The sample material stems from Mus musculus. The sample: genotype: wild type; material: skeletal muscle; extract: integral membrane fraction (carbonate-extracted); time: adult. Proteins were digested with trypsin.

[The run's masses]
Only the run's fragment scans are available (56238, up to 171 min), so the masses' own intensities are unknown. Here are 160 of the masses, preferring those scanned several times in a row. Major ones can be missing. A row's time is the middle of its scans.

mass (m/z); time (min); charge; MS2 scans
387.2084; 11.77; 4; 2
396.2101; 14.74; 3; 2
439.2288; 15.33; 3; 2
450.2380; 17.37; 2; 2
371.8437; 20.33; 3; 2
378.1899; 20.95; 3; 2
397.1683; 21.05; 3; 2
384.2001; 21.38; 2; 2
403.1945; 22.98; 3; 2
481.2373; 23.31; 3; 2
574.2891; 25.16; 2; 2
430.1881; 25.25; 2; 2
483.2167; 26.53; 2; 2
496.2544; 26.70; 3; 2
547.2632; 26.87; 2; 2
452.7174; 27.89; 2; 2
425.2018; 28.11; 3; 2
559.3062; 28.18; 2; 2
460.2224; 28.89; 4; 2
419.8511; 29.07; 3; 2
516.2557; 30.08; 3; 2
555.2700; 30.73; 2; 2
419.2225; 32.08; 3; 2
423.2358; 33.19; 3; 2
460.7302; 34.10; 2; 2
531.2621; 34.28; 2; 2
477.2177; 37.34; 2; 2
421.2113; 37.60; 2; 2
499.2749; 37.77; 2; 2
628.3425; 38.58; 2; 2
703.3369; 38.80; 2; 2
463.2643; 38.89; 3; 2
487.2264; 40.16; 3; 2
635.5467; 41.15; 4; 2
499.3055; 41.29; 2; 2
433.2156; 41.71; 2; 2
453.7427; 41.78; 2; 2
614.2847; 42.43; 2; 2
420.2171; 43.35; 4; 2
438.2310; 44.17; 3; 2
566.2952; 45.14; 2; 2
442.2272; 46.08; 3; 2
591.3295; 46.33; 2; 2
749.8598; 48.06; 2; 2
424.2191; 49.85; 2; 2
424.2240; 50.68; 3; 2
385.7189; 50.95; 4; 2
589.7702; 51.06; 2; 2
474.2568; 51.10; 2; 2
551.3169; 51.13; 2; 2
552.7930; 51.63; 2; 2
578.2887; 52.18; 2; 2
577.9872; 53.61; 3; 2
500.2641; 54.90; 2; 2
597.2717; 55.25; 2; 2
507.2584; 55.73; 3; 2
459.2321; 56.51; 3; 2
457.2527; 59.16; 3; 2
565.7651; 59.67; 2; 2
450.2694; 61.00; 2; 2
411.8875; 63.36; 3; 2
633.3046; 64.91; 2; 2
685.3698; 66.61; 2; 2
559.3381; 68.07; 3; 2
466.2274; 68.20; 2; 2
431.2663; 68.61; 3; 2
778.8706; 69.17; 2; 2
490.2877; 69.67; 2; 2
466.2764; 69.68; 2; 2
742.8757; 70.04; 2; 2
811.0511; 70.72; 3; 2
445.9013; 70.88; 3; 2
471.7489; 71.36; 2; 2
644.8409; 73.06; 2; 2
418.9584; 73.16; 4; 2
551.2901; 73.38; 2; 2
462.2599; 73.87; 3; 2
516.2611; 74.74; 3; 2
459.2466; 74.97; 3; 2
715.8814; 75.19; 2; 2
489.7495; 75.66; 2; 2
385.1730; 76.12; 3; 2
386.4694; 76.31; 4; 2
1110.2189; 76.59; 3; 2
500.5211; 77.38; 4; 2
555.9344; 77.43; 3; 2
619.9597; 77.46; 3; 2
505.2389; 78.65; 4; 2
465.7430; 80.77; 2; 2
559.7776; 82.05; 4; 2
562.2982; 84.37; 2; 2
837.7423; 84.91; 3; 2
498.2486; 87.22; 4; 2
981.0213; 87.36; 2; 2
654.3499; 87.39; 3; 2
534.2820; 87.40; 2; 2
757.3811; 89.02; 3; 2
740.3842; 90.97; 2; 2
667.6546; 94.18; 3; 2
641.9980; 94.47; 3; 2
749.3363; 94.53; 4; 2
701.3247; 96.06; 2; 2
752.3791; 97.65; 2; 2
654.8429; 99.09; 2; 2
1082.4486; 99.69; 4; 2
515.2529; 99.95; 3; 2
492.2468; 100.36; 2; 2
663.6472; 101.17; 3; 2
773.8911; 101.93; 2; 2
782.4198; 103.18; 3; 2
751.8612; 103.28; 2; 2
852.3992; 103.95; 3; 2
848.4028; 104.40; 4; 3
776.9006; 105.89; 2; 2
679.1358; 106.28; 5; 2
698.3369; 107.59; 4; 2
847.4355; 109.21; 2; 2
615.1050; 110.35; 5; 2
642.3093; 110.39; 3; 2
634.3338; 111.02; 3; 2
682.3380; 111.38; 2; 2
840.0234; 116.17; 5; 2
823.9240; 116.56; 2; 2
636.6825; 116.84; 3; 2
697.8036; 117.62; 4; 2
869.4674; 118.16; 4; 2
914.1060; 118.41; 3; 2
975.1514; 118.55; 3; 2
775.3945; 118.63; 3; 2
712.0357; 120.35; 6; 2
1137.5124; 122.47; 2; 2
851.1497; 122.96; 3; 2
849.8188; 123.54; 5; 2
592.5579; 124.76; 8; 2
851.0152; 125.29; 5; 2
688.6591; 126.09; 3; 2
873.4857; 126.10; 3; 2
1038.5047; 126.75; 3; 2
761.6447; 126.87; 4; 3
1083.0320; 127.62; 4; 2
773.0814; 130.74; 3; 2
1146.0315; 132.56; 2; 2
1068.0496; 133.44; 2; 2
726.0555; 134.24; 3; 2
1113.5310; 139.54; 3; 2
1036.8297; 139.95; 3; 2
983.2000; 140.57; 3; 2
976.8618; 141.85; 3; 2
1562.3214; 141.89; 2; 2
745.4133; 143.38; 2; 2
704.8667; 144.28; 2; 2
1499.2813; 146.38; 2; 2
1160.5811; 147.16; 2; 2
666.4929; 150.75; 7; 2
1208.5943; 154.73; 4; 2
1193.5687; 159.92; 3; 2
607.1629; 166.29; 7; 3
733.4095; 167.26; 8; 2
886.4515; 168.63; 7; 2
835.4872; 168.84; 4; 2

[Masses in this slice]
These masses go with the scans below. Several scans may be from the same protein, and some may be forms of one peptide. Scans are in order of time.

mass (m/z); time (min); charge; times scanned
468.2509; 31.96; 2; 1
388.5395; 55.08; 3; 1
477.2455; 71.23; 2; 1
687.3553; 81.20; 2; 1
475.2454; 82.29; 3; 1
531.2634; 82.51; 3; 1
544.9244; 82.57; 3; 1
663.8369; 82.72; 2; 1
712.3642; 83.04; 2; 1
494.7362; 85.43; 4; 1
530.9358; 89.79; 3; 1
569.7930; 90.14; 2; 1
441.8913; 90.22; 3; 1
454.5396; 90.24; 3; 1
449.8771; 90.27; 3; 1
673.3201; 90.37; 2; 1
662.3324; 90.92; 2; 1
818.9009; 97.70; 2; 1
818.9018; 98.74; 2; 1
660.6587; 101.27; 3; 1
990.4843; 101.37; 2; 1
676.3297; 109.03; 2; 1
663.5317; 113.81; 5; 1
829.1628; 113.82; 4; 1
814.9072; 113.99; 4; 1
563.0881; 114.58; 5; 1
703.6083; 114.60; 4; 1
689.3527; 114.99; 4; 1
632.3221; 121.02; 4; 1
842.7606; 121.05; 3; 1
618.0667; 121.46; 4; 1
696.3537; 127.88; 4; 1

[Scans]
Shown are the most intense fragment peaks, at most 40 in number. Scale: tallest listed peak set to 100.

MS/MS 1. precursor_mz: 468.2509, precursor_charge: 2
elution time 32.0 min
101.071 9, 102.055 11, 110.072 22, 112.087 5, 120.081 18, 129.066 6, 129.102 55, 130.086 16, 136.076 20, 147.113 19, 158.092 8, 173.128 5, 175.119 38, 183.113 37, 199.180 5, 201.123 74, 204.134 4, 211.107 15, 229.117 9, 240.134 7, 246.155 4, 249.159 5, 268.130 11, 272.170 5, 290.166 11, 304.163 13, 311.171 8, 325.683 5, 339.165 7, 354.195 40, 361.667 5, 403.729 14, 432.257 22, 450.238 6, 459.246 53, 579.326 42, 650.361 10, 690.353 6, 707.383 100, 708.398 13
Fragment annotation:
| m/z | ion |
|---|---|
| 175.119 | y(1) |
| 304.163 | y(2) |
| 432.257 | y(3) |
| 579.326 | y(4) |
| 290.166 | y(4)^2+ |
| 650.361 | y(5) |
| 325.683 | y(5)^2+ |
| 707.383 | y(6) |
| 354.195 | y(6)^2+ |
| 403.729 | y(7)^2+ |
| 229.117 | b(2) |
| 158.092 | y(1)-17 |
| 690.353 | y(6)-17 |
| 211.107 | b(2)-18 |
| 268.130 | b(3)-18 |
| 339.165 | b(4)-18 |
| 102.055 | a(1) |
| 201.123 | a(2) |
| 459.246 | p-18^2+ |
| 101.071 | GA-28 internal |
| 129.066 | GA internal |
| 112.087 | immonium R-17 |
| 120.081 | immonium F |
Top candidate: EVGAFKER (99%)
From: Myelin protein P0 (Mpz, P27573)

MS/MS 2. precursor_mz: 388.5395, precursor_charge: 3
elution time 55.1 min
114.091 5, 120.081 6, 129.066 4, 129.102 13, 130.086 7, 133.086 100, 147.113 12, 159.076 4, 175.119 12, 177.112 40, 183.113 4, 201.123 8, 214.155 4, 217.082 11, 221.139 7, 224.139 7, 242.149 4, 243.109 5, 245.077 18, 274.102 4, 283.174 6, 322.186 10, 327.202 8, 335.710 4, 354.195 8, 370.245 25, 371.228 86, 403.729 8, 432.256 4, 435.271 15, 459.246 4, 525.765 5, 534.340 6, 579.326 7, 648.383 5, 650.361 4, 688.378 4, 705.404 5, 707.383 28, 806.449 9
Compared with scan 1, the neutral mass is about 228.11 Da heavier. Shared peaks include scan 1's y(1), y(3), y(4), y(5), y(6), y(6)^2+ and y(7)^2+.
Fragment annotation:
| m/z | ion |
|---|---|
| 175.119 | y(1) |
| 432.256 | y(3) |
| 579.326 | y(4) |
| 650.361 | y(5) |
| 707.383 | y(6) |
| 354.195 | y(6)^2+ |
| 806.449 | y(7) |
| 403.729 | y(7)^2+ |
| 525.765 | y(9)^2+ |
| 459.246 | y(8)-18^2+ |
| 201.123 | a(2) |
| 120.081 | immonium F |
Top candidate: IDEVGAFKER (99%)
From: Myelin protein P0 (Mpz, P27573)

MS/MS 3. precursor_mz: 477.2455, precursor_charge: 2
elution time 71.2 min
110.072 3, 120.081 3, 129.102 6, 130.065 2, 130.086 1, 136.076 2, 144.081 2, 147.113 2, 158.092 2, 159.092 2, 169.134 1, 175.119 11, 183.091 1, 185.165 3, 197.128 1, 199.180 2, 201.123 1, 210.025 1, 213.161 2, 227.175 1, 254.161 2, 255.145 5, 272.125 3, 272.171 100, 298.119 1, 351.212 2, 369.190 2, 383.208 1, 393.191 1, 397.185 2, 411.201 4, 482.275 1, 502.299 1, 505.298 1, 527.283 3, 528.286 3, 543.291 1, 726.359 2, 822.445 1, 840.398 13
Fragment annotation:
| m/z | ion |
|---|---|
| 175.119 | y(1) |
| 272.171 | y(2) |
| 543.291 | y(5) |
| 840.398 | y(7) |
| 411.201 | b(3) |
| 158.092 | y(1)-17 |
| 254.161 | y(2)-18 |
| 255.145 | y(2)-17 |
| 369.190 | y(3)-18 |
| 393.191 | b(3)-18 |
| 197.128 | a(2) |
| 383.208 | a(3) |
| 272.125 | VGD internal |
| 298.119 | Q[Ammonia-loss]W internal |
| 397.185 | Q[Ammonia-loss]WV internal |
| 159.092 | immonium W |
Top candidate: IQ[Ammonia-loss]WVGDPR (50%)
From: Myelin protein P0 (Mpz, P27573), if the peptide is right

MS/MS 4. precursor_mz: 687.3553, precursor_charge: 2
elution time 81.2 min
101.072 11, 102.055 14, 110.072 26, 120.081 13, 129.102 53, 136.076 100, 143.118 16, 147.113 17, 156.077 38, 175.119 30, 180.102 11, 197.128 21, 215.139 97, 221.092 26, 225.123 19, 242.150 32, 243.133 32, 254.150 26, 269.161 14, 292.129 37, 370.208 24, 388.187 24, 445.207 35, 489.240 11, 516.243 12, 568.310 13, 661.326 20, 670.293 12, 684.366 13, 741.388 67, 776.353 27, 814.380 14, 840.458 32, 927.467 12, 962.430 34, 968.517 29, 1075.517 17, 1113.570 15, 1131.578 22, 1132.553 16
Fragment annotation:
| m/z | ion |
|---|---|
| 156.077 | y(1) |
| 269.161 | y(2) |
| 370.208 | y(3) |
| 684.366 | y(6) |
| 741.388 | y(7) |
| 840.458 | y(8) |
| 968.517 | y(10) |
| 1131.578 | y(11) |
| 243.133 | b(2) |
| 1113.570 | y(11)-18 |
| 225.123 | b(2)-18 |
| 388.187 | b(3)-18 |
| 445.207 | b(4)-18 |
| 516.243 | b(5)-18 |
| 102.055 | a(1) |
| 215.139 | a(2) |
| 221.092 | YG internal |
| 292.129 | YGA internal |
| 101.072 | immonium Q |
| 110.072 | immonium H |
| 136.076 | immonium Y |
Top candidate: EIYGAVGSQVTLH (99%)
From: Myelin protein P0 (Mpz, P27573)

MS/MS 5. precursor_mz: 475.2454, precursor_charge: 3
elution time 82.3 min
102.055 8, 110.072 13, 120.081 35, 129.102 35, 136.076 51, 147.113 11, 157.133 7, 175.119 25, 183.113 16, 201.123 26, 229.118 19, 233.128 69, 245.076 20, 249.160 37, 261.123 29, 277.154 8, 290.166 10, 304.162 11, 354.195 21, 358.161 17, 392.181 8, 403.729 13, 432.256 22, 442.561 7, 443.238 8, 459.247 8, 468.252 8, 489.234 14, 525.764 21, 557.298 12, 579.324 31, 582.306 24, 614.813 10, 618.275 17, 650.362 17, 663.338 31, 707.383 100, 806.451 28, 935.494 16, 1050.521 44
Relative to scan 2, the neutral mass is about 260.12 Da heavier. Shared peaks include that scan's y(3), y(4), y(5), y(6), y(6)^2+, y(7), y(7)^2+ and y(9)^2+.
Fragment annotation:
| m/z | ion |
|---|---|
| 175.119 | y(1) |
| 304.162 | y(2) |
| 432.256 | y(3) |
| 579.324 | y(4) |
| 290.166 | y(4)^2+ |
| 650.362 | y(5) |
| 707.383 | y(6) |
| 354.195 | y(6)^2+ |
| 806.451 | y(7) |
| 403.729 | y(7)^2+ |
| 935.494 | y(8) |
| 468.252 | y(8)^2+ |
| 1050.521 | y(9) |
| 525.764 | y(9)^2+ |
| 582.306 | y(10)^2+ |
| 261.123 | b(2) |
| 489.234 | b(4) |
| 618.275 | b(5) |
| 459.247 | y(8)-18^2+ |
| 233.128 | a(2) |
| 201.123 | ID-28 internal |
| 229.118 | ID internal |
| 245.076 | DE internal |
| 249.160 | YI-28 internal |
| 277.154 | YI internal |
| 358.161 | IDE internal |
| 392.181 | YID internal |
| 102.055 | immonium E |
| 120.081 | immonium F |
| 136.076 | immonium Y |
Top candidate: PYIDEVGAFKER (99%)
From: Myelin protein P0 (Mpz, P27573)

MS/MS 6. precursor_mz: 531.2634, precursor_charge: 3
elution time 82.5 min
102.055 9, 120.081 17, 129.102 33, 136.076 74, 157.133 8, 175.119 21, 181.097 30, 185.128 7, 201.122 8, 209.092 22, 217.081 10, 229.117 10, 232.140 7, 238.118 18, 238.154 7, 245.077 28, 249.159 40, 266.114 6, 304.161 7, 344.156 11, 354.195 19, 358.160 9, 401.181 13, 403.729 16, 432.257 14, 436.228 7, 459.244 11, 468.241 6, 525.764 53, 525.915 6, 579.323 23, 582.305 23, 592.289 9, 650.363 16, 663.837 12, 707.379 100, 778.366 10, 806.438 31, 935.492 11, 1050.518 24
Relative to scan 5, this peptide measures about 168.05 Da heavier. Shared peaks include scan 5's y(5), y(6), y(6)^2+, y(7)^2+, y(8), y(9), y(9)^2+ and y(10)^2+.
Fragment annotation:
| m/z | ion |
|---|---|
| 175.119 | y(1) |
| 304.161 | y(2) |
| 432.257 | y(3) |
| 579.323 | y(4) |
| 650.363 | y(5) |
| 707.379 | y(6) |
| 354.195 | y(6)^2+ |
| 403.729 | y(7)^2+ |
| 935.492 | y(8) |
| 1050.518 | y(9) |
| 525.764 | y(9)^2+ |
| 582.305 | y(10)^2+ |
| 663.837 | y(11)^2+ |
| 266.114 | b(3) |
| 459.244 | y(8)-18^2+ |
| 238.118 | a(3) |
| 181.097 | Q[Ammonia-loss]P-28 internal |
| 201.122 | ID-28 internal |
| 209.092 | Q[Ammonia-loss]P internal |
| 217.081 | DE-28 internal |
| 229.117 | ID internal |
| 245.077 | DE internal |
| 358.160 | IDE internal |
| 102.055 | immonium E |
| 120.081 | immonium F |
| 136.076 | immonium Y |
Top candidate: GQ[Ammonia-loss]PYIDEVGAFKER (70%)
From: Myelin protein P0 (Mpz, P27573), if the peptide is right

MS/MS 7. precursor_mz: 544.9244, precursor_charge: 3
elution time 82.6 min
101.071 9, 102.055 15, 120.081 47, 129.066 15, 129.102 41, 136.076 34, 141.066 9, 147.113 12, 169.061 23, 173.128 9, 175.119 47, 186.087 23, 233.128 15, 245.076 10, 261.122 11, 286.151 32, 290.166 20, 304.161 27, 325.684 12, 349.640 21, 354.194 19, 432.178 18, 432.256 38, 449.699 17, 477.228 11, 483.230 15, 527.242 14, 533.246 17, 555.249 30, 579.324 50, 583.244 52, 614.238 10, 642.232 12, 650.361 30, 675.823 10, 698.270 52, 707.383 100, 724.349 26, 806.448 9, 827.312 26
Against scan 5, the neutral mass is about 209.04 Da heavier. Shared peaks include scan 5's y(2), y(3), y(4), y(4)^2+, y(5), y(6), y(6)^2+ and y(7). Moved by the same mass: that scan's b(4) to 698.270 (b(6) here), b(5) to 827.312 (b(7) here).
Fragment annotation:
| m/z | ion |
|---|---|
| 175.119 | y(1) |
| 304.161 | y(2) |
| 432.256 | y(3) |
| 579.324 | y(4) |
| 290.166 | y(4)^2+ |
| 650.361 | y(5) |
| 325.684 | y(5)^2+ |
| 707.383 | y(6) |
| 354.194 | y(6)^2+ |
| 806.448 | y(7) |
| 724.349 | y(12)^2+ |
| 483.230 | y(12)^3+ |
| 186.087 | b(2) |
| 698.270 | b(6) |
| 827.312 | b(7) |
| 286.151 | y(2)-18 |
| 169.061 | b(2)-17 |
| 129.066 | GA internal |
| 233.128 | PY-28 internal |
| 261.122 | PY internal |
| 642.232 | PYID[Cation:Al]E internal |
| 101.071 | immonium Q |
| 102.055 | immonium E |
| 120.081 | immonium F |
| 136.076 | immonium Y |
Top candidate: GQPYIDEVGAFKER with an aluminium ion in place of three protons (+23.958 Da) (unlocalised) (90%)
From: Myelin protein P0 (Mpz, P27573)

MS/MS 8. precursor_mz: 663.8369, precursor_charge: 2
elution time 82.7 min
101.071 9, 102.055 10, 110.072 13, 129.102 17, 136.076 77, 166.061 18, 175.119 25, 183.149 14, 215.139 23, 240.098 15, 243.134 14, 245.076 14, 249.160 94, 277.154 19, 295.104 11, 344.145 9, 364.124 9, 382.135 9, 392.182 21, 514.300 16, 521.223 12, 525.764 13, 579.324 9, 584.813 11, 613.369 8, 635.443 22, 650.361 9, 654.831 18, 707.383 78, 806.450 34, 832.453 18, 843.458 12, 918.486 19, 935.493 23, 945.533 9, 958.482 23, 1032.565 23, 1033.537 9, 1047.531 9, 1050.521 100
Against scan 5, this peptide measures about 97.06 Da lighter. The peaks in common include scan 5's y(1), y(4), y(5), y(6), y(7), y(8), y(9) and y(9)^2+. Moved by the same mass: scan 5's b(4) to 392.182 (b(3) here), b(5) to 521.223 (b(4) here).
Fragment annotation:
| m/z | ion |
|---|---|
| 175.119 | y(1) |
| 579.324 | y(4) |
| 650.361 | y(5) |
| 707.383 | y(6) |
| 806.450 | y(7) |
| 935.493 | y(8) |
| 1050.521 | y(9) |
| 525.764 | y(9)^2+ |
| 277.154 | b(2) |
| 392.182 | b(3) |
| 521.223 | b(4) |
| 249.160 | a(2) |
| 654.831 | p-18^2+ |
| 245.076 | DE internal |
| 344.145 | DEV internal |
| 102.055 | immonium E |
| 136.076 | immonium Y |
Top candidate: YIDEVGAFKER (99%)
From: Myelin protein P0 (Mpz, P27573)

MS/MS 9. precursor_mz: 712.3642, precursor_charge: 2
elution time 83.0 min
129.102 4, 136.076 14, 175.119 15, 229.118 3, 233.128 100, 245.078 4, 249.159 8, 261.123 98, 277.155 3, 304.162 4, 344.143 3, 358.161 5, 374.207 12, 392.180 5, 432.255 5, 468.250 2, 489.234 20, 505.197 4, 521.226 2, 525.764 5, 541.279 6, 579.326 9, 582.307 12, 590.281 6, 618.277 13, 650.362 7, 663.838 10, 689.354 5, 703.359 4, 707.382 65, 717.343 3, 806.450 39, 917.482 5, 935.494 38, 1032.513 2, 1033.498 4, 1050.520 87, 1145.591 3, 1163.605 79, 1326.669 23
Same neutral mass as scan 5, in a different charge state. Recurring here: that scan's y(5), y(6), y(7), y(8), y(8)^2+, y(9), y(9)^2+ and y(10)^2+.
Fragment annotation:
| m/z | ion |
|---|---|
| 175.119 | y(1) |
| 304.162 | y(2) |
| 432.255 | y(3) |
| 579.326 | y(4) |
| 650.362 | y(5) |
| 707.382 | y(6) |
| 806.450 | y(7) |
| 935.494 | y(8) |
| 468.250 | y(8)^2+ |
| 1050.520 | y(9) |
| 525.764 | y(9)^2+ |
| 1163.605 | y(10) |
| 582.307 | y(10)^2+ |
| 1326.669 | y(11) |
| 663.838 | y(11)^2+ |
| 261.123 | b(2) |
| 374.207 | b(3) |
| 489.234 | b(4) |
| 618.277 | b(5) |
| 717.343 | b(6) |
| 917.482 | y(8)-18 |
| 1032.513 | y(9)-18 |
| 1033.498 | y(9)-17 |
| 1145.591 | y(10)-18 |
| 233.128 | a(2) |
| 590.281 | a(5) |
| 689.354 | a(6) |
| 703.359 | p-18^2+ |
| 229.118 | ID internal |
| 245.078 | DE internal |
| 249.159 | YI-28 internal |
| 277.155 | YI internal |
| 344.143 | DEV internal |
| 358.161 | IDE internal |
| 392.180 | YID internal |
| 521.226 | YIDE internal |
| 136.076 | immonium Y |
Top candidate: PYIDEVGAFKER (99%)
From: Myelin protein P0 (Mpz, P27573)

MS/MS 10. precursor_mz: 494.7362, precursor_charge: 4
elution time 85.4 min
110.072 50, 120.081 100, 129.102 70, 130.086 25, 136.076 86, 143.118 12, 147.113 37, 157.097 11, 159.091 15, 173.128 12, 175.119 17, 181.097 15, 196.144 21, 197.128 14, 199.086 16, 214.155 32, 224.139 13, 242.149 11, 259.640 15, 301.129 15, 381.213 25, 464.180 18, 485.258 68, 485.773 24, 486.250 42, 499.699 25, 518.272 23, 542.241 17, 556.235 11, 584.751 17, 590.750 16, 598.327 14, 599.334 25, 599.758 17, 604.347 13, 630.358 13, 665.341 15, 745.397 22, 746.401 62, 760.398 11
Fragment annotation:
| m/z | ion |
|---|---|
| 147.113 | y(1) |
| 381.213 | y(3) |
| 518.272 | y(4) |
| 259.640 | y(4)^2+ |
| 665.341 | y(5) |
| 464.180 | b(8)^2+ |
| 499.699 | b(9)^2+ |
| 556.235 | b(10)^2+ |
| 599.758 | b(11)^2+ |
| 129.102 | y(1)-18 |
| 130.086 | y(1)-17 |
| 590.750 | b(11)-18^2+ |
| 301.129 | HY internal |
| 110.072 | immonium H |
| 120.081 | immonium F |
| 136.076 | immonium Y |
Top candidate: YQPEGGRDAISIFHYAK with an aluminium ion in place of three protons (+23.958 Da); the site is not settled (90%)
From: Myelin protein P0 (Mpz, P27573)

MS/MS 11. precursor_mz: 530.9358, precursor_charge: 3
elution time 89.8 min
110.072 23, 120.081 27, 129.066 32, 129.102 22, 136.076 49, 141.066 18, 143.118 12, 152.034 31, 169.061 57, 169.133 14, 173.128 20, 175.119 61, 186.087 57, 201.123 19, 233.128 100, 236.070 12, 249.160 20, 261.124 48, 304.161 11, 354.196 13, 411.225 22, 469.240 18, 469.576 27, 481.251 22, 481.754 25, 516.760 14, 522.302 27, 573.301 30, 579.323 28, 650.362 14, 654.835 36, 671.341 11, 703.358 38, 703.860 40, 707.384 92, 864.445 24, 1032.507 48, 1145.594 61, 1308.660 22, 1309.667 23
Against scan 7, the neutral mass is about 41.97 Da lighter. Recurring here: that scan's b(2), y(1), y(2), y(4), y(5), y(6) and y(6)^2+. Moved by the same mass, divided by the ion's charge: scan 7's y(12)^2+ to 703.358, y(12)^3+ to 469.240.
Fragment annotation:
| m/z | ion |
|---|---|
| 175.119 | y(1) |
| 304.161 | y(2) |
| 579.323 | y(4) |
| 650.362 | y(5) |
| 707.384 | y(6) |
| 354.196 | y(6)^2+ |
| 1032.507 | y(9) |
| 516.760 | y(9)^2+ |
| 1145.594 | y(10) |
| 573.301 | y(10)^2+ |
| 1308.660 | y(11) |
| 654.835 | y(11)^2+ |
| 703.358 | y(12)^2+ |
| 469.240 | y(12)^3+ |
| 186.087 | b(2) |
| 169.061 | b(2)-17 |
| 129.066 | GA internal |
| 233.128 | PY-28 internal |
| 261.124 | PY internal |
| 120.081 | immonium F |
| 136.076 | immonium Y |
| 469.576 | y(12)^3+ 13C |
| 703.860 | y(12)^2+ 13C |
| 1309.667 | y(11) 13C |
Top candidate: GQPYID[Dehydrated]EVGAFKER (70%); or GQPYIDE[Dehydrated]VGAFKER (20%)
The site of the modification is ambiguous.
From: Myelin protein P0 (Mpz, P27573)

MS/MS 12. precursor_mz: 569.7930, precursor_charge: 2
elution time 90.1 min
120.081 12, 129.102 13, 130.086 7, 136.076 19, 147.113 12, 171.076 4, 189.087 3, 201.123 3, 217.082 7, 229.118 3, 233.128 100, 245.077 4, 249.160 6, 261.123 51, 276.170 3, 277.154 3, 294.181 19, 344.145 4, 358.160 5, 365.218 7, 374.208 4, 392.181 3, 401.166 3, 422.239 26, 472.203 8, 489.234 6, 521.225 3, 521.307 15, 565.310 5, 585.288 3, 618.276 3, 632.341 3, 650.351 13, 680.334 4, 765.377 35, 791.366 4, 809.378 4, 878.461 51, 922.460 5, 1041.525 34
Compared with scan 9, this peptide measures about 285.14 Da lighter. Recurring here: scan 9's b(2), b(3), b(4) and b(5). Shifted by that mass: that scan's y(3) to 147.113 (y(1) here), y(4) to 294.181 (y(2) here), y(5) to 365.218 (y(3) here), y(6) to 422.239 (y(4) here), y(7) to 521.307 (y(5) here).
Fragment annotation:
| m/z | ion |
|---|---|
| 147.113 | y(1) |
| 294.181 | y(2) |
| 365.218 | y(3) |
| 422.239 | y(4) |
| 521.307 | y(5) |
| 650.351 | y(6) |
| 765.377 | y(7) |
| 878.461 | y(8) |
| 1041.525 | y(9) |
| 261.123 | b(2) |
| 374.208 | b(3) |
| 489.234 | b(4) |
| 618.276 | b(5) |
| 129.102 | y(1)-18 |
| 130.086 | y(1)-17 |
| 276.170 | y(2)-18 |
| 277.154 | y(2)-17 |
| 632.341 | y(6)-18 |
| 233.128 | a(2) |
| 201.123 | ID-28 internal |
| 217.082 | DE-28 internal |
| 229.118 | ID internal |
| 245.077 | DE internal |
| 344.145 | DEV internal |
| 358.160 | IDE internal |
| 392.181 | YID internal |
| 401.166 | DEVG internal |
| 521.225 | YIDE internal |
| 120.081 | immonium F |
| 136.076 | immonium Y |
Top candidate: PYIDEVGAFK (99%)
From: Myelin protein P0 (Mpz, P27573)

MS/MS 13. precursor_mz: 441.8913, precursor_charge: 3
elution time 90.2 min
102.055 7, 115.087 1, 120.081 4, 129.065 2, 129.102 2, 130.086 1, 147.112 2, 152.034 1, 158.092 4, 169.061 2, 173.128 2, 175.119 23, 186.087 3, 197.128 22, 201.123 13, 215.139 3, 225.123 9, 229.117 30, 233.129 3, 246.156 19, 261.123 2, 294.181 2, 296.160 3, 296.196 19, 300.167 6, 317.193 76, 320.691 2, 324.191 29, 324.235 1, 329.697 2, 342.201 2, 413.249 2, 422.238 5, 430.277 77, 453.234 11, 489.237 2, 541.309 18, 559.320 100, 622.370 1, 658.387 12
Compared with scan 12, the neutral mass is about 185.08 Da heavier. Recurring here: that scan's y(1), y(2) and y(4).
Fragment annotation:
| m/z | ion |
|---|---|
| 147.112 | y(1) |
| 294.181 | y(2) |
| 422.238 | y(4) |
| 186.087 | b(2) |
| 129.102 | y(1)-18 |
| 130.086 | y(1)-17 |
| 169.061 | b(2)-17 |
| 158.092 | a(2) |
| 102.055 | immonium E |
| 120.081 | immonium F |
Top candidate: GQPYIDEVGAFK (90%)
From: Myelin protein P0 (Mpz, P27573)

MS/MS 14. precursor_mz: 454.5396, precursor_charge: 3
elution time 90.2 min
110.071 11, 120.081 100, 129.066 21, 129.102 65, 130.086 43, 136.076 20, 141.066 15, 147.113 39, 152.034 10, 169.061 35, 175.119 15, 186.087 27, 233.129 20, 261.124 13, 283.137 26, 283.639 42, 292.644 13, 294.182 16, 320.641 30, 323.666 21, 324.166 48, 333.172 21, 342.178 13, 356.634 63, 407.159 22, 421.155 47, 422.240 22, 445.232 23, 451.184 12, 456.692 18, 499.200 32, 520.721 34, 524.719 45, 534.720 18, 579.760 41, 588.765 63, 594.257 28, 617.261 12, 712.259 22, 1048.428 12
Relative to scan 13, this peptide measures about 37.94 Da heavier. Shared peaks include that scan's b(2), y(1), y(2) and y(4).
Fragment annotation:
| m/z | ion |
|---|---|
| 147.113 | y(1) |
| 294.182 | y(2) |
| 422.240 | y(4) |
| 588.765 | y(10)^2+ |
| 186.087 | b(2) |
| 283.137 | b(3) |
| 712.259 | b(6) |
| 129.102 | y(1)-18 |
| 130.086 | y(1)-17 |
| 579.760 | y(10)-18^2+ |
| 169.061 | b(2)-17 |
| 120.081 | immonium F |
| 136.076 | immonium Y |
Top candidate: GQPYIDEVGAFK with a calcium ion in place of two protons (+37.947 Da); the site is not settled (90%)
From: Myelin protein P0 (Mpz, P27573)

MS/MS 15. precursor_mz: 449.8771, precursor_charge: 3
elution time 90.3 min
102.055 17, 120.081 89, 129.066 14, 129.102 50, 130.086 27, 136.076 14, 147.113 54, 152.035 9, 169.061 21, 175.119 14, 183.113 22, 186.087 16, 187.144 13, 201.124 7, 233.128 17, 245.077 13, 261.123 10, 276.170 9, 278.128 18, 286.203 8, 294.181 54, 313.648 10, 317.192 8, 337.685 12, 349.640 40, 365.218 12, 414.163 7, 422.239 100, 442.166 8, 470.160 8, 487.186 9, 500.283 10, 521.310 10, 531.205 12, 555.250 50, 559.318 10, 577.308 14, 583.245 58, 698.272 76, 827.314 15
Fragment annotation: none made
Top candidate: no reliable match

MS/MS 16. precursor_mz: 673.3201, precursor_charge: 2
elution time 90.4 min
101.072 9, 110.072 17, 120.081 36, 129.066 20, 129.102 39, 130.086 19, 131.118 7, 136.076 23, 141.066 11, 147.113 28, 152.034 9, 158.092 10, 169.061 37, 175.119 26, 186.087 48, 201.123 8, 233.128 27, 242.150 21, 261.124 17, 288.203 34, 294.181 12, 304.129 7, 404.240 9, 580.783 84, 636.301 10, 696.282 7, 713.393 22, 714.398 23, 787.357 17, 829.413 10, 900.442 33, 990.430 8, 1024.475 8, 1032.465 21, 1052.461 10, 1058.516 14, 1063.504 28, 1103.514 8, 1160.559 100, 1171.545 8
Relative to scan 13, this peptide measures about 21.97 Da heavier. Shared peaks include that scan's b(2), y(1) and y(2).
Fragment annotation:
| m/z | ion |
|---|---|
| 147.113 | y(1) |
| 294.181 | y(2) |
| 787.357 | y(7) |
| 900.442 | y(8) |
| 1063.504 | y(9) |
| 1160.559 | y(10) |
| 580.783 | y(10)^2+ |
| 186.087 | b(2) |
| 1052.461 | b(10) |
| 129.102 | y(1)-18 |
| 130.086 | y(1)-17 |
| 636.301 | y(11)-17^2+ |
| 169.061 | b(2)-17 |
| 158.092 | a(2) |
| 1024.475 | a(10) |
| 129.066 | GA internal |
| 233.128 | PY-28 internal |
| 261.124 | PY internal |
| 101.072 | immonium Q |
| 120.081 | immonium F |
| 136.076 | immonium Y |
Top candidate: GQPYIDEVGAFK, carrying a sodium ion in place of a proton (+21.982 Da) at an undetermined site (90%)
From: Myelin protein P0 (Mpz, P27573)

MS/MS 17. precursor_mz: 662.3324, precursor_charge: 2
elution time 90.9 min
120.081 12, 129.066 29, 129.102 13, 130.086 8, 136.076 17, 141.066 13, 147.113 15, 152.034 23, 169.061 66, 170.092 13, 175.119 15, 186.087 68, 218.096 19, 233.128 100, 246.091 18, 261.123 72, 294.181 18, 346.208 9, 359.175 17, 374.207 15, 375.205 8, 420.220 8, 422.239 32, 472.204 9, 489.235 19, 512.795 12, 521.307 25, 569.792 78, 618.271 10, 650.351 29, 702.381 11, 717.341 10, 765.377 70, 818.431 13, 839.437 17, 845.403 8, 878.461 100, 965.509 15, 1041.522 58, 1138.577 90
The same neutral mass as scan 13, at another charge. Shared peaks include that scan's b(2), y(1), y(2) and y(4).
Fragment annotation:
| m/z | ion |
|---|---|
| 147.113 | y(1) |
| 294.181 | y(2) |
| 422.239 | y(4) |
| 521.307 | y(5) |
| 650.351 | y(6) |
| 765.377 | y(7) |
| 878.461 | y(8) |
| 1041.522 | y(9) |
| 1138.577 | y(10) |
| 569.792 | y(10)^2+ |
| 186.087 | b(2) |
| 129.102 | y(1)-18 |
| 130.086 | y(1)-17 |
| 169.061 | b(2)-17 |
| 129.066 | GA internal |
| 233.128 | PY-28 internal |
| 261.123 | PY internal |
| 374.207 | PYI internal |
| 375.205 | VGAF internal |
| 489.235 | PYID internal |
| 717.341 | PYIDEV internal |
| 120.081 | immonium F |
| 136.076 | immonium Y |
Top candidate: GQPYIDEVGAFK (99%)
From: Myelin protein P0 (Mpz, P27573)

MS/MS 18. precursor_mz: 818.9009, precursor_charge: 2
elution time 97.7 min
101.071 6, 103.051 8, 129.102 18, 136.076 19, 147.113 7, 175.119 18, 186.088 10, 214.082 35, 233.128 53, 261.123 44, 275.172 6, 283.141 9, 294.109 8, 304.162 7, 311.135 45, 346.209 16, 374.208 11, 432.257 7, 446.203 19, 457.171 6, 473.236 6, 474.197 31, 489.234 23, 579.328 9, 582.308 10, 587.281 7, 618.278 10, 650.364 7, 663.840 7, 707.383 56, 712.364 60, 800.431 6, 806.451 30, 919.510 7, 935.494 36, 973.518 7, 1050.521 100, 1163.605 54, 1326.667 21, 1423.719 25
Relative to scan 7, this peptide measures about 4.04 Da heavier. The peaks in common include scan 7's y(1), y(2), y(3), y(4), y(5), y(6) and y(7).
Fragment annotation:
| m/z | ion |
|---|---|
| 175.119 | y(1) |
| 304.162 | y(2) |
| 432.257 | y(3) |
| 579.328 | y(4) |
| 650.364 | y(5) |
| 707.383 | y(6) |
| 806.451 | y(7) |
| 935.494 | y(8) |
| 1050.521 | y(9) |
| 1163.605 | y(10) |
| 582.308 | y(10)^2+ |
| 1326.667 | y(11) |
| 663.840 | y(11)^2+ |
| 1423.719 | y(12) |
| 712.364 | y(12)^2+ |
| 214.082 | b(2) |
| 311.135 | b(3) |
| 474.197 | b(4) |
| 587.281 | b(5) |
| 294.109 | b(3)-17 |
| 457.171 | b(4)-17 |
| 186.088 | a(2) |
| 283.141 | a(3) |
| 446.203 | a(4) |
| 233.128 | PY-28 internal |
| 261.123 | PY internal |
| 374.208 | PYI internal |
| 489.234 | PYID internal |
| 618.278 | PYIDE internal |
| 101.071 | immonium Q |
| 136.076 | immonium Y |
Top candidate: [Formyl]-GQPYIDEVGAFKER (85%)
From: Myelin protein P0 (Mpz, P27573)

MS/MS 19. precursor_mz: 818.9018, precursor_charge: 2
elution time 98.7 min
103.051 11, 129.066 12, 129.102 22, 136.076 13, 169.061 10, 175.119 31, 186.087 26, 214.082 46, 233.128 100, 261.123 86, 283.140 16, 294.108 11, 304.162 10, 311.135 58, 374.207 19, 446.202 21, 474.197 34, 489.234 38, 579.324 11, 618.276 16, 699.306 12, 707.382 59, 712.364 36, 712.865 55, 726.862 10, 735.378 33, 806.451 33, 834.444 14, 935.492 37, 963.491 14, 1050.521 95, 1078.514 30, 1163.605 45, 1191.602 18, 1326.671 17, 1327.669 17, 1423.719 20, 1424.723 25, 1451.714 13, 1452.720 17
The same precursor as scan 18. Recurring here: scan 18's y(6), y(7), y(8), y(9), y(10), y(11), y(12) and y(12)^2+.
Fragment annotation:
| m/z | ion |
|---|---|
| 175.119 | y(1) |
| 304.162 | y(2) |
| 579.324 | y(4) |
| 707.382 | y(6) |
| 806.451 | y(7) |
| 935.492 | y(8) |
| 1050.521 | y(9) |
| 1163.605 | y(10) |
| 1326.671 | y(11) |
| 1423.719 | y(12) |
| 712.364 | y(12)^2+ |
| 214.082 | b(2) |
| 311.135 | b(3) |
| 474.197 | b(4) |
| 294.108 | b(3)-17 |
| 186.087 | a(2) |
| 283.140 | a(3) |
| 446.202 | a(4) |
| 129.066 | GA internal |
| 233.128 | PY-28 internal |
| 261.123 | PY internal |
| 374.207 | PYI internal |
| 489.234 | PYID internal |
| 618.276 | PYIDE internal |
| 136.076 | immonium Y |
| 712.865 | y(12)^2+ 13C |
| 1327.669 | y(11) 13C |
| 1424.723 | y(12) 13C |
Top candidate: [Formyl]-GQPYIDEVGAFKER (85%)
From: Myelin protein P0 (Mpz, P27573)

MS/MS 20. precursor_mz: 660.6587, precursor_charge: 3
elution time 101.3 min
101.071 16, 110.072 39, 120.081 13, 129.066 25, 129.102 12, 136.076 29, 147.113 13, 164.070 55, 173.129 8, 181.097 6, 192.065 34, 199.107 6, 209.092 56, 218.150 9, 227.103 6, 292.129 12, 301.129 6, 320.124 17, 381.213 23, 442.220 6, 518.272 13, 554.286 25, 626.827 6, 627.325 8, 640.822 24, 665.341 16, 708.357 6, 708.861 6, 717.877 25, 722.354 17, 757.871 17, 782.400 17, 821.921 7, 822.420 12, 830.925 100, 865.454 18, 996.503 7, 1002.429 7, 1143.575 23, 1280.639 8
Relative to scan 10, the neutral mass is about 4.04 Da heavier. Shared peaks include that scan's y(1), y(3), y(4) and y(5).
Fragment annotation:
| m/z | ion |
|---|---|
| 147.113 | y(1) |
| 218.150 | y(2) |
| 381.213 | y(3) |
| 518.272 | y(4) |
| 665.341 | y(5) |
| 865.454 | y(7) |
| 717.877 | y(13)^2+ |
| 782.400 | y(14)^2+ |
| 830.925 | y(15)^2+ |
| 554.286 | y(15)^3+ |
| 192.065 | b(1) |
| 320.124 | b(2) |
| 1002.429 | b(9) |
| 129.102 | y(1)-18 |
| 821.921 | y(15)-18^2+ |
| 822.420 | y(15)-17^2+ |
| 164.070 | a(1) |
| 292.129 | a(2) |
| 199.107 | PE-28 internal |
| 209.092 | PE-18 internal |
| 227.103 | PE internal |
| 301.129 | HY internal |
| 101.071 | immonium Q |
| 110.072 | immonium H |
| 120.081 | immonium F |
| 136.076 | immonium Y |
Top candidate: [Formyl]-YQPEGGRDAISIFHYAK (85%)
From: Myelin protein P0 (Mpz, P27573)

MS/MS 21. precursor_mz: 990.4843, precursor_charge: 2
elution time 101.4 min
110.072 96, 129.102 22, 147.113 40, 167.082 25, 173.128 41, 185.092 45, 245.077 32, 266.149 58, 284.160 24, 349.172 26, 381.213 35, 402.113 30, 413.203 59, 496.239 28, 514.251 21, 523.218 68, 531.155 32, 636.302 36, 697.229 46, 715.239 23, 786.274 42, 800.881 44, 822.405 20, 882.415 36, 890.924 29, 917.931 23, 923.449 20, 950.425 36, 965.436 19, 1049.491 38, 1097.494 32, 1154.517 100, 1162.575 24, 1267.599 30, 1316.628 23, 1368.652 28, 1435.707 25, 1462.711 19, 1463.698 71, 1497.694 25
Fragment annotation:
| m/z | ion |
|---|---|
| 147.113 | y(1) |
| 381.213 | y(3) |
| 1462.711 | b(13) |
| 129.102 | y(1)-18 |
| 822.405 | y(15)-17^2+ |
| 1097.494 | b(10)-18 |
| 110.072 | immonium H |
Top candidate: [Formyl]-YQPEGGRDAISIFHYAK (35%)
From: Myelin protein P0 (Mpz, P27573), if the peptide is right

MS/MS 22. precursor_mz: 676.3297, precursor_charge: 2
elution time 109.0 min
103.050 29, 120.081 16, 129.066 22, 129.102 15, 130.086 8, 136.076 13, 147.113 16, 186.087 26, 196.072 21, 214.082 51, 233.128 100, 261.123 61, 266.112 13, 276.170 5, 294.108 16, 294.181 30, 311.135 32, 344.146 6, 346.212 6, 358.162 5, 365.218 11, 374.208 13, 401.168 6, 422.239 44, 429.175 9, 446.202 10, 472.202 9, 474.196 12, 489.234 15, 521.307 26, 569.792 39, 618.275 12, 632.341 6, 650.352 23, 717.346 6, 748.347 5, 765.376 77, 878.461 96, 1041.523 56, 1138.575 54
Compared with scan 13, this peptide measures about 27.99 Da heavier. Shared peaks include scan 13's y(1), y(2) and y(4). Shifted by that mass: scan 13's b(2) to 214.082.
Fragment annotation:
| m/z | ion |
|---|---|
| 147.113 | y(1) |
| 294.181 | y(2) |
| 365.218 | y(3) |
| 422.239 | y(4) |
| 521.307 | y(5) |
| 650.352 | y(6) |
| 765.376 | y(7) |
| 878.461 | y(8) |
| 1041.523 | y(9) |
| 1138.575 | y(10) |
| 569.792 | y(10)^2+ |
| 214.082 | b(2) |
| 311.135 | b(3) |
| 474.196 | b(4) |
| 129.102 | y(1)-18 |
| 130.086 | y(1)-17 |
| 276.170 | y(2)-18 |
| 632.341 | y(6)-18 |
| 748.347 | y(7)-17 |
| 196.072 | b(2)-18 |
| 294.108 | b(3)-17 |
| 186.087 | a(2) |
| 446.202 | a(4) |
| 129.066 | GA internal |
| 233.128 | PY-28 internal |
| 261.123 | PY internal |
| 344.146 | DEV internal |
| 358.162 | IDE internal |
| 374.208 | PYI internal |
| 401.168 | DEVG internal |
| 489.234 | PYID internal |
| 618.275 | PYIDE internal |
| 717.346 | PYIDEV internal |
| 120.081 | immonium F |
| 136.076 | immonium Y |
Top candidate: [Formyl]-GQPYIDEVGAFK (85%)
From: Myelin protein P0 (Mpz, P27573)

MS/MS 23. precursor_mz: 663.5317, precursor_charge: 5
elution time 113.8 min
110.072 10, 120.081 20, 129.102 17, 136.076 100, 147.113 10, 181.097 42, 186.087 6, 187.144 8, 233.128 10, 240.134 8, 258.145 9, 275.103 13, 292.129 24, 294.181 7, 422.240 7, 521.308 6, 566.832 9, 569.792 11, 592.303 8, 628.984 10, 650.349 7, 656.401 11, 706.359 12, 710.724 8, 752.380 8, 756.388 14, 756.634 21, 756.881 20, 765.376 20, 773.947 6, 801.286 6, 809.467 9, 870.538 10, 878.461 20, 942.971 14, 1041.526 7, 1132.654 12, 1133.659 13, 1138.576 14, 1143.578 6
Fragment annotation:
| m/z | ion |
|---|---|
| 147.113 | y(1) |
| 294.181 | y(2) |
| 422.240 | y(4) |
| 521.308 | y(5) |
| 650.349 | y(6) |
| 765.376 | y(7) |
| 878.461 | y(8) |
| 1041.526 | y(9) |
| 1138.576 | y(10) |
| 569.792 | y(10)^2+ |
| 292.129 | b(2) |
| 129.102 | y(1)-18 |
| 275.103 | b(2)-17 |
| 186.087 | GQ internal |
| 110.072 | immonium H |
| 120.081 | immonium F |
| 136.076 | immonium Y |
Top candidate: YQPEGGRDAISIFHYAK[Carbamidomethyl]GQPYIDEVGAFK (15%); or YQPEGGRDAISIFH[Carbamidomethyl]YAKGQPYIDEVGAFK (10%)
The site of the modification is ambiguous.
From: Myelin protein P0 (Mpz, P27573), if the peptide is right

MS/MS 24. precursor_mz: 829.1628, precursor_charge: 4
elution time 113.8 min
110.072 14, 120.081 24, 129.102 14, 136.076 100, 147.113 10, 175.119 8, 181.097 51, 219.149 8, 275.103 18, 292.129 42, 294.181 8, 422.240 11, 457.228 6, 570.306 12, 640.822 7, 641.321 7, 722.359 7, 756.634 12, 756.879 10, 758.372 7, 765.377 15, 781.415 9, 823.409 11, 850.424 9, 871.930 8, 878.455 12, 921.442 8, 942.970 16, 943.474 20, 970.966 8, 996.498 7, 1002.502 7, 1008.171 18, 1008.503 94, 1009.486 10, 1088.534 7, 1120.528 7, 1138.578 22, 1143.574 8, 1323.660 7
Fragment annotation:
| m/z | ion |
|---|---|
| 147.113 | y(1) |
| 294.181 | y(2) |
| 422.240 | y(4) |
| 765.377 | y(7) |
| 878.455 | y(8) |
| 1138.578 | y(10) |
| 1323.660 | y(12) |
| 1008.171 | y(27)^3+ |
| 292.129 | b(2) |
| 1088.534 | b(19)^2+ |
| 758.372 | b(20)^3+ |
| 850.424 | b(22)^3+ |
| 129.102 | y(1)-18 |
| 275.103 | b(2)-17 |
| 457.228 | IDEV internal |
| 110.072 | immonium H |
| 120.081 | immonium F |
| 136.076 | immonium Y |
Top candidate: YQPEGGRDAISIFHYAK[Carbamidomethyl]GQPYIDEVGAFK (20%); or YQPEGGRDAISIFH[Carbamidomethyl]YAKGQPYIDEVGAFK (10%)
The site of the modification is ambiguous.
From: Myelin protein P0 (Mpz, P27573), if the peptide is right

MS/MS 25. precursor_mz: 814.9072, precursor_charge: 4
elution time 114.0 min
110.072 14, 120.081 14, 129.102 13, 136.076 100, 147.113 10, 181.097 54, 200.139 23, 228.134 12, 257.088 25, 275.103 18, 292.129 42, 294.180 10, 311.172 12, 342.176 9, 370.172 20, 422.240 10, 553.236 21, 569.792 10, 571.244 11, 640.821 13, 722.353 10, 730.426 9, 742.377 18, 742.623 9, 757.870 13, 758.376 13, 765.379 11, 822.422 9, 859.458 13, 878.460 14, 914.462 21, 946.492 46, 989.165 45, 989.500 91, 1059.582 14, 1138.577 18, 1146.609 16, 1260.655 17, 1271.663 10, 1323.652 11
Relative to scan 13, the neutral mass is about 1932.95 Da heavier. Recurring here: that scan's y(1), y(2) and y(4).
Fragment annotation:
| m/z | ion |
|---|---|
| 147.113 | y(1) |
| 294.180 | y(2) |
| 422.240 | y(4) |
| 765.379 | y(7) |
| 878.460 | y(8) |
| 1138.577 | y(10) |
| 569.792 | y(10)^2+ |
| 1323.652 | y(12) |
| 989.165 | y(27)^3+ |
| 292.129 | b(2) |
| 129.102 | y(1)-18 |
| 275.103 | b(2)-17 |
| 228.134 | VGA internal |
| 110.072 | immonium H |
| 120.081 | immonium F |
| 136.076 | immonium Y |
| 989.500 | y(27)^3+ 13C |
Top candidate: YQPEGGRDAISIFHYAKGQPYIDEVGAFK (90%)
From: Myelin protein P0 (Mpz, P27573)

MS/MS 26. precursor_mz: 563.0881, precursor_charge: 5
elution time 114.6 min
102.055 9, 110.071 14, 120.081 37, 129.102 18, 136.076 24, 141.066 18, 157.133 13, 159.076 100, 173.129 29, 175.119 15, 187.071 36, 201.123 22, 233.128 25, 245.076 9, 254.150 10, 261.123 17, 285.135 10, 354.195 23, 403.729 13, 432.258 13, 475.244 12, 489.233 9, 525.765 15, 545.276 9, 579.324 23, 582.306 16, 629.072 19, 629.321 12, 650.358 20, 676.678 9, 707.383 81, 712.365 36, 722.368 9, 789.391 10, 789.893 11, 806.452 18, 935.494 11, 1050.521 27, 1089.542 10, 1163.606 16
Fragment annotation:
| m/z | ion |
|---|---|
| 175.119 | y(1) |
| 432.258 | y(3) |
| 579.324 | y(4) |
| 650.358 | y(5) |
| 707.383 | y(6) |
| 354.195 | y(6)^2+ |
| 806.452 | y(7) |
| 403.729 | y(7)^2+ |
| 935.494 | y(8) |
| 1050.521 | y(9) |
| 525.765 | y(9)^2+ |
| 1163.606 | y(10) |
| 582.306 | y(10)^2+ |
| 712.365 | y(12)^2+ |
| 475.244 | y(12)^3+ |
| 676.678 | y(17)^3+ |
| 722.368 | y(18)^3+ |
| 187.071 | b(2) |
| 159.076 | a(2) |
| 173.129 | IS-28 internal |
| 201.123 | IS internal |
| 233.128 | PY-28 internal |
| 245.076 | DE internal |
| 261.123 | PY internal |
| 285.135 | FH internal |
| 489.233 | PYID internal |
| 102.055 | immonium E |
| 110.071 | immonium H |
| 120.081 | immonium F |
| 136.076 | immonium Y |
Top candidate: DAISIFHYAK[Carbamidomethyl]GQPYIDEVGAFKER (35%); or DAISIFH[Carbamidomethyl]YAKGQPYIDEVGAFKER (30%)
The site of the modification is ambiguous.
From: Myelin protein P0 (Mpz, P27573), if the peptide is right

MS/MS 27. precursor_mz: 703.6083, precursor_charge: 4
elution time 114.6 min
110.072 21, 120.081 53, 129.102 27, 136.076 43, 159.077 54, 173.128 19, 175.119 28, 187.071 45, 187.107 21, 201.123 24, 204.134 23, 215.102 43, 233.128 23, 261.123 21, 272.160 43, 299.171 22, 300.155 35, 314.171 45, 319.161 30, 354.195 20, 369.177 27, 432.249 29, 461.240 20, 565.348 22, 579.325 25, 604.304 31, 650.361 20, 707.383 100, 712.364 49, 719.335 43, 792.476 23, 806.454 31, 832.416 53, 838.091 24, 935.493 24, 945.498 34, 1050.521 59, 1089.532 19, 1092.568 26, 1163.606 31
Fragment annotation:
| m/z | ion |
|---|---|
| 175.119 | y(1) |
| 579.325 | y(4) |
| 650.361 | y(5) |
| 707.383 | y(6) |
| 354.195 | y(6)^2+ |
| 806.454 | y(7) |
| 935.493 | y(8) |
| 1050.521 | y(9) |
| 1163.606 | y(10) |
| 712.364 | y(12)^2+ |
| 838.091 | y(21)^3+ |
| 187.071 | b(2) |
| 300.155 | b(3) |
| 369.177 | b(4)-18 |
| 159.077 | a(2) |
| 272.160 | a(3) |
| 173.128 | IS-28 internal |
| 201.123 | IS internal |
| 233.128 | PY-28 internal |
| 261.123 | PY internal |
| 110.072 | immonium H |
| 120.081 | immonium F |
| 136.076 | immonium Y |
Top candidate: DAISIFHYAK[Carbamidomethyl]GQPYIDEVGAFKER (35%); or DAISIFH[Carbamidomethyl]YAKGQPYIDEVGAFKER (30%)
The site of the modification is ambiguous.
From: Myelin protein P0 (Mpz, P27573), if the peptide is right

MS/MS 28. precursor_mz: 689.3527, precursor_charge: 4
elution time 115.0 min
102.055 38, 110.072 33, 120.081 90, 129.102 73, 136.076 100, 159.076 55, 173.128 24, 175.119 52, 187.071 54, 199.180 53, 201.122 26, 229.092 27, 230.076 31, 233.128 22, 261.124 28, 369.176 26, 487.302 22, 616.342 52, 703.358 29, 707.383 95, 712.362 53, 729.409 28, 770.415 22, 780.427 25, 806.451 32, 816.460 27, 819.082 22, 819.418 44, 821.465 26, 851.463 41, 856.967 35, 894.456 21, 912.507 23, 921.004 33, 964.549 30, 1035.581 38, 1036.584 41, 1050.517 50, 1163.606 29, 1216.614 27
Relative to scan 5, this peptide measures about 1330.67 Da heavier. Recurring here: that scan's y(1), y(6), y(7) and y(9).
Fragment annotation:
| m/z | ion |
|---|---|
| 175.119 | y(1) |
| 707.383 | y(6) |
| 806.451 | y(7) |
| 1050.517 | y(9) |
| 1163.606 | y(10) |
| 712.362 | y(12)^2+ |
| 703.358 | y(18)^3+ |
| 819.082 | y(21)^3+ |
| 187.071 | b(2) |
| 369.176 | b(4)-18 |
| 159.076 | a(2) |
| 173.128 | IS-28 internal |
| 201.122 | IS internal |
| 233.128 | PY-28 internal |
| 261.124 | PY internal |
| 102.055 | immonium E |
| 110.072 | immonium H |
| 120.081 | immonium F |
| 136.076 | immonium Y |
| 819.418 | y(21)^3+ 13C |
Top candidate: DAISIFHYAKGQPYIDEVGAFKER (90%)
From: Myelin protein P0 (Mpz, P27573)
Likely interfering peptide: LIQALALKGDVESIEAIQR, charge 3, m/z 689.73; its peaks: y(4) 487.302, y(5) 616.342, y(7) 816.460, y(11) 1216.614

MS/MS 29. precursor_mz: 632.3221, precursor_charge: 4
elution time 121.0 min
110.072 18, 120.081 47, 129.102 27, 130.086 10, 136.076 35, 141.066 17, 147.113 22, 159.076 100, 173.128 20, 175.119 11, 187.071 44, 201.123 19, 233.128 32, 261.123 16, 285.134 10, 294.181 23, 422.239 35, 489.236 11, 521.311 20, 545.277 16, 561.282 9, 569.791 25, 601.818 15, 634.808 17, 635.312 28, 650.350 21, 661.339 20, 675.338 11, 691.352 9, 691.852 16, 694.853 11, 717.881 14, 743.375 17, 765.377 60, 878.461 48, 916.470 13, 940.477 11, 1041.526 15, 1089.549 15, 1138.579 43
Fragment annotation:
| m/z | ion |
|---|---|
| 147.113 | y(1) |
| 294.181 | y(2) |
| 422.239 | y(4) |
| 521.311 | y(5) |
| 650.350 | y(6) |
| 765.377 | y(7) |
| 878.461 | y(8) |
| 1041.526 | y(9) |
| 1138.579 | y(10) |
| 569.791 | y(10)^2+ |
| 940.477 | y(16)^2+ |
| 187.071 | b(2) |
| 694.853 | b(12)^2+ |
| 743.375 | b(13)^2+ |
| 129.102 | y(1)-18 |
| 130.086 | y(1)-17 |
| 561.282 | y(10)-17^2+ |
| 159.076 | a(2) |
| 173.128 | IS-28 internal |
| 201.123 | IS internal |
| 233.128 | PY-28 internal |
| 261.123 | PY internal |
| 285.134 | FH internal |
| 489.236 | PYID internal |
| 110.072 | immonium H |
| 120.081 | immonium F |
| 136.076 | immonium Y |
Top candidate: DAISIFHYAK[Carbamidomethyl]GQPYIDEVGAFK (35%); or DAISIFH[Carbamidomethyl]YAKGQPYIDEVGAFK (30%)
The site of the modification is ambiguous.
From: Myelin protein P0 (Mpz, P27573), if the peptide is right

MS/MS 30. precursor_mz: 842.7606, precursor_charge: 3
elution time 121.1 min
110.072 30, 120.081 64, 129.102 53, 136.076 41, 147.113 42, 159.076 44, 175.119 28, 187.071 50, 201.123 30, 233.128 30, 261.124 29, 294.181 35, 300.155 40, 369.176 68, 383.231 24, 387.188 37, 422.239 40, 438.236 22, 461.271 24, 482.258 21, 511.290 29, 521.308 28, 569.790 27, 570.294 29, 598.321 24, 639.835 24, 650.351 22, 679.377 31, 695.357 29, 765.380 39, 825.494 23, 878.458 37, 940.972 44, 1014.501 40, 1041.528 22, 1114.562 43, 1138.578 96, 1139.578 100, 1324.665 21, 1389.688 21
Fragment annotation:
| m/z | ion |
|---|---|
| 147.113 | y(1) |
| 294.181 | y(2) |
| 422.239 | y(4) |
| 521.308 | y(5) |
| 650.351 | y(6) |
| 765.380 | y(7) |
| 878.458 | y(8) |
| 1041.528 | y(9) |
| 1138.578 | y(10) |
| 569.790 | y(10)^2+ |
| 187.071 | b(2) |
| 300.155 | b(3) |
| 387.188 | b(4) |
| 129.102 | y(1)-18 |
| 369.176 | b(4)-18 |
| 482.258 | b(5)-18 |
| 159.076 | a(2) |
| 201.123 | IS internal |
| 233.128 | PY-28 internal |
| 261.124 | PY internal |
| 110.072 | immonium H |
| 120.081 | immonium F |
| 136.076 | immonium Y |
| 570.294 | y(10)^2+ 13C |
| 1139.578 | y(10) 13C |
Top candidate: DAISIFHYAK[Carbamidomethyl]GQPYIDEVGAFK (35%); or DAISIFH[Carbamidomethyl]YAKGQPYIDEVGAFK (35%)
The site of the modification is ambiguous.
From: Myelin protein P0 (Mpz, P27573), if the peptide is right

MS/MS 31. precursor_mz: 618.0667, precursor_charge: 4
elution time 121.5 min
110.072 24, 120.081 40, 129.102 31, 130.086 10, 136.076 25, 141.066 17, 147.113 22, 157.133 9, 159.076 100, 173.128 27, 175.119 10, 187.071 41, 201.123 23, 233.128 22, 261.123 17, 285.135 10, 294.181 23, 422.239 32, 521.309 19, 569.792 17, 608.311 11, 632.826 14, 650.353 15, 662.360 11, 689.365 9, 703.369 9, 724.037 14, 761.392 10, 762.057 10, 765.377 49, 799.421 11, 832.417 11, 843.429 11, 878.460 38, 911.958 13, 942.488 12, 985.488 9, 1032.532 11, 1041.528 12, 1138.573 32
Against scan 28, this peptide measures about 285.14 Da lighter. The peaks in common include that scan's b(2). Moved by the same mass, divided by the ion's charge: scan 28's y(6) to 422.239 (y(4) here), y(7) to 521.309 (y(5) here), y(9) to 765.377 (y(7) here), y(10) to 878.460 (y(8) here), y(12)^2+ to 569.792 (y(10)^2+ here).
Fragment annotation:
| m/z | ion |
|---|---|
| 147.113 | y(1) |
| 294.181 | y(2) |
| 422.239 | y(4) |
| 521.309 | y(5) |
| 650.353 | y(6) |
| 765.377 | y(7) |
| 878.460 | y(8) |
| 1041.528 | y(9) |
| 1138.573 | y(10) |
| 569.792 | y(10)^2+ |
| 843.429 | y(15)^2+ |
| 911.958 | y(16)^2+ |
| 608.311 | y(16)^3+ |
| 985.488 | y(17)^2+ |
| 724.037 | y(19)^3+ |
| 187.071 | b(2) |
| 129.102 | y(1)-18 |
| 130.086 | y(1)-17 |
| 159.076 | a(2) |
| 173.128 | IS-28 internal |
| 201.123 | IS internal |
| 233.128 | PY-28 internal |
| 261.123 | PY internal |
| 285.135 | FH internal |
| 110.072 | immonium H |
| 120.081 | immonium F |
| 136.076 | immonium Y |
Top candidate: DAISIFHYAKGQPYIDEVGAFK (99%)
From: Myelin protein P0 (Mpz, P27573)

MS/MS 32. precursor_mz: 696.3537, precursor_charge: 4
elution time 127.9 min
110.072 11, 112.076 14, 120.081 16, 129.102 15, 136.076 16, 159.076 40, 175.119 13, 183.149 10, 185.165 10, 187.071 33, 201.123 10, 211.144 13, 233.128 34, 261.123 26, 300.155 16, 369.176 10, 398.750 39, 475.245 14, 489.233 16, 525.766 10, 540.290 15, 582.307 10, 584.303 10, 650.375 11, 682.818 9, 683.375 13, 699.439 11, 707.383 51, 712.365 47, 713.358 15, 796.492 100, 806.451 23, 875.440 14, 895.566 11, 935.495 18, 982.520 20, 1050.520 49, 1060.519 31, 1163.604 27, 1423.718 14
Fragment annotation:
| m/z | ion |
|---|---|
| 175.119 | y(1) |
| 707.383 | y(6) |
| 806.451 | y(7) |
| 935.495 | y(8) |
| 1050.520 | y(9) |
| 525.766 | y(9)^2+ |
| 1163.604 | y(10) |
| 582.307 | y(10)^2+ |
| 1423.718 | y(12) |
| 712.365 | y(12)^2+ |
| 475.245 | y(12)^3+ |
| 187.071 | b(2) |
| 300.155 | b(3) |
| 369.176 | b(4)-18 |
| 159.076 | a(2) |
| 201.123 | IS internal |
| 233.128 | PY-28 internal |
| 261.123 | PY internal |
| 489.233 | PYID internal |
| 110.072 | immonium H |
| 120.081 | immonium F |
| 136.076 | immonium Y |
Top candidate: DAISIFHYAK[Formyl]GQPYIDEVGAFKER (35%)
From: Myelin protein P0 (Mpz, P27573), if the peptide is right

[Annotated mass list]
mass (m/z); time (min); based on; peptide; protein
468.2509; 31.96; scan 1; EVGAFKER; Mpz
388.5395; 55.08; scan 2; IDEVGAFKER; Mpz
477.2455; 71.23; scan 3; IQ[Ammonia-loss]WVGDPR (uncertain); Mpz, if the peptide is right
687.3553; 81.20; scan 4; EIYGAVGSQVTLH; Mpz
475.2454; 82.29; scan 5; PYIDEVGAFKER; Mpz
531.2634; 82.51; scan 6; GQ[Ammonia-loss]PYIDEVGAFKER (uncertain); Mpz, if the peptide is right
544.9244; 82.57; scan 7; GQPYIDEVGAFKER with an aluminium ion in place of three protons (+23.958 Da); the site is not settled; Mpz
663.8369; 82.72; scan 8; YIDEVGAFKER; Mpz
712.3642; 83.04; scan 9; PYIDEVGAFKER; Mpz
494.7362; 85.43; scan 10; YQPEGGRDAISIFHYAK, carrying an aluminium ion in place of three protons (+23.958 Da) at an undetermined site; Mpz
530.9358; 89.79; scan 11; GQPYID[Dehydrated]EVGAFKER (site uncertain); Mpz
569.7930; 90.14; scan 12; PYIDEVGAFK; Mpz
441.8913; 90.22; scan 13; GQPYIDEVGAFK; Mpz
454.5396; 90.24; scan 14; GQPYIDEVGAFK plus a calcium ion in place of two protons (+37.947 Da), site not determined; Mpz
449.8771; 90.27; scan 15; not assigned; -
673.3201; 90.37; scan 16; GQPYIDEVGAFK with a sodium ion in place of a proton (+21.982 Da) (unlocalised); Mpz
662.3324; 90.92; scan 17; GQPYIDEVGAFK; Mpz
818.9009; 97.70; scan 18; [Formyl]-GQPYIDEVGAFKER; Mpz
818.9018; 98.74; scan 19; [Formyl]-GQPYIDEVGAFKER; Mpz
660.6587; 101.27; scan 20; [Formyl]-YQPEGGRDAISIFHYAK; Mpz
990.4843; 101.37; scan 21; [Formyl]-YQPEGGRDAISIFHYAK (only a guess); Mpz, if the peptide is right
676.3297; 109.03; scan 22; [Formyl]-GQPYIDEVGAFK; Mpz
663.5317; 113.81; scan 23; YQPEGGRDAISIFHYAK[Carbamidomethyl]GQPYIDEVGAFK (only a guess); Mpz, if the peptide is right
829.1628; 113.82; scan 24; YQPEGGRDAISIFHYAK[Carbamidomethyl]GQPYIDEVGAFK (only a guess); Mpz, if the peptide is right
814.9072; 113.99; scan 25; YQPEGGRDAISIFHYAKGQPYIDEVGAFK; Mpz
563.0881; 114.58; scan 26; DAISIFHYAK[Carbamidomethyl]GQPYIDEVGAFKER (only a guess); Mpz, if the peptide is right
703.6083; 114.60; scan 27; DAISIFHYAK[Carbamidomethyl]GQPYIDEVGAFKER (only a guess); Mpz, if the peptide is right
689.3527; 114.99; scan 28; DAISIFHYAKGQPYIDEVGAFKER; Mpz
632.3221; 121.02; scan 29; DAISIFHYAK[Carbamidomethyl]GQPYIDEVGAFK (only a guess); Mpz, if the peptide is right
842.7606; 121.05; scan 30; DAISIFHYAK[Carbamidomethyl]GQPYIDEVGAFK (only a guess); Mpz, if the peptide is right
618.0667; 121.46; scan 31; DAISIFHYAKGQPYIDEVGAFK; Mpz
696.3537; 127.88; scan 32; DAISIFHYAK[Formyl]GQPYIDEVGAFKER (only a guess); Mpz, if the peptide is right

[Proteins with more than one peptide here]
- Scans 1, 2, 4, 5, 7, 8, 9, 10, 11, 12, 13, 14, 16, 17, 18, 19, 20, 22, 25, 28 and 31: 12 peptides of Myelin protein P0 (Mpz, P27573). These scans cover residues 37-49 and 68-98 of its 248 residues. Scans 3, 6, 21, 23, 24, 26, 27, 29, 30 and 32 may belong here too.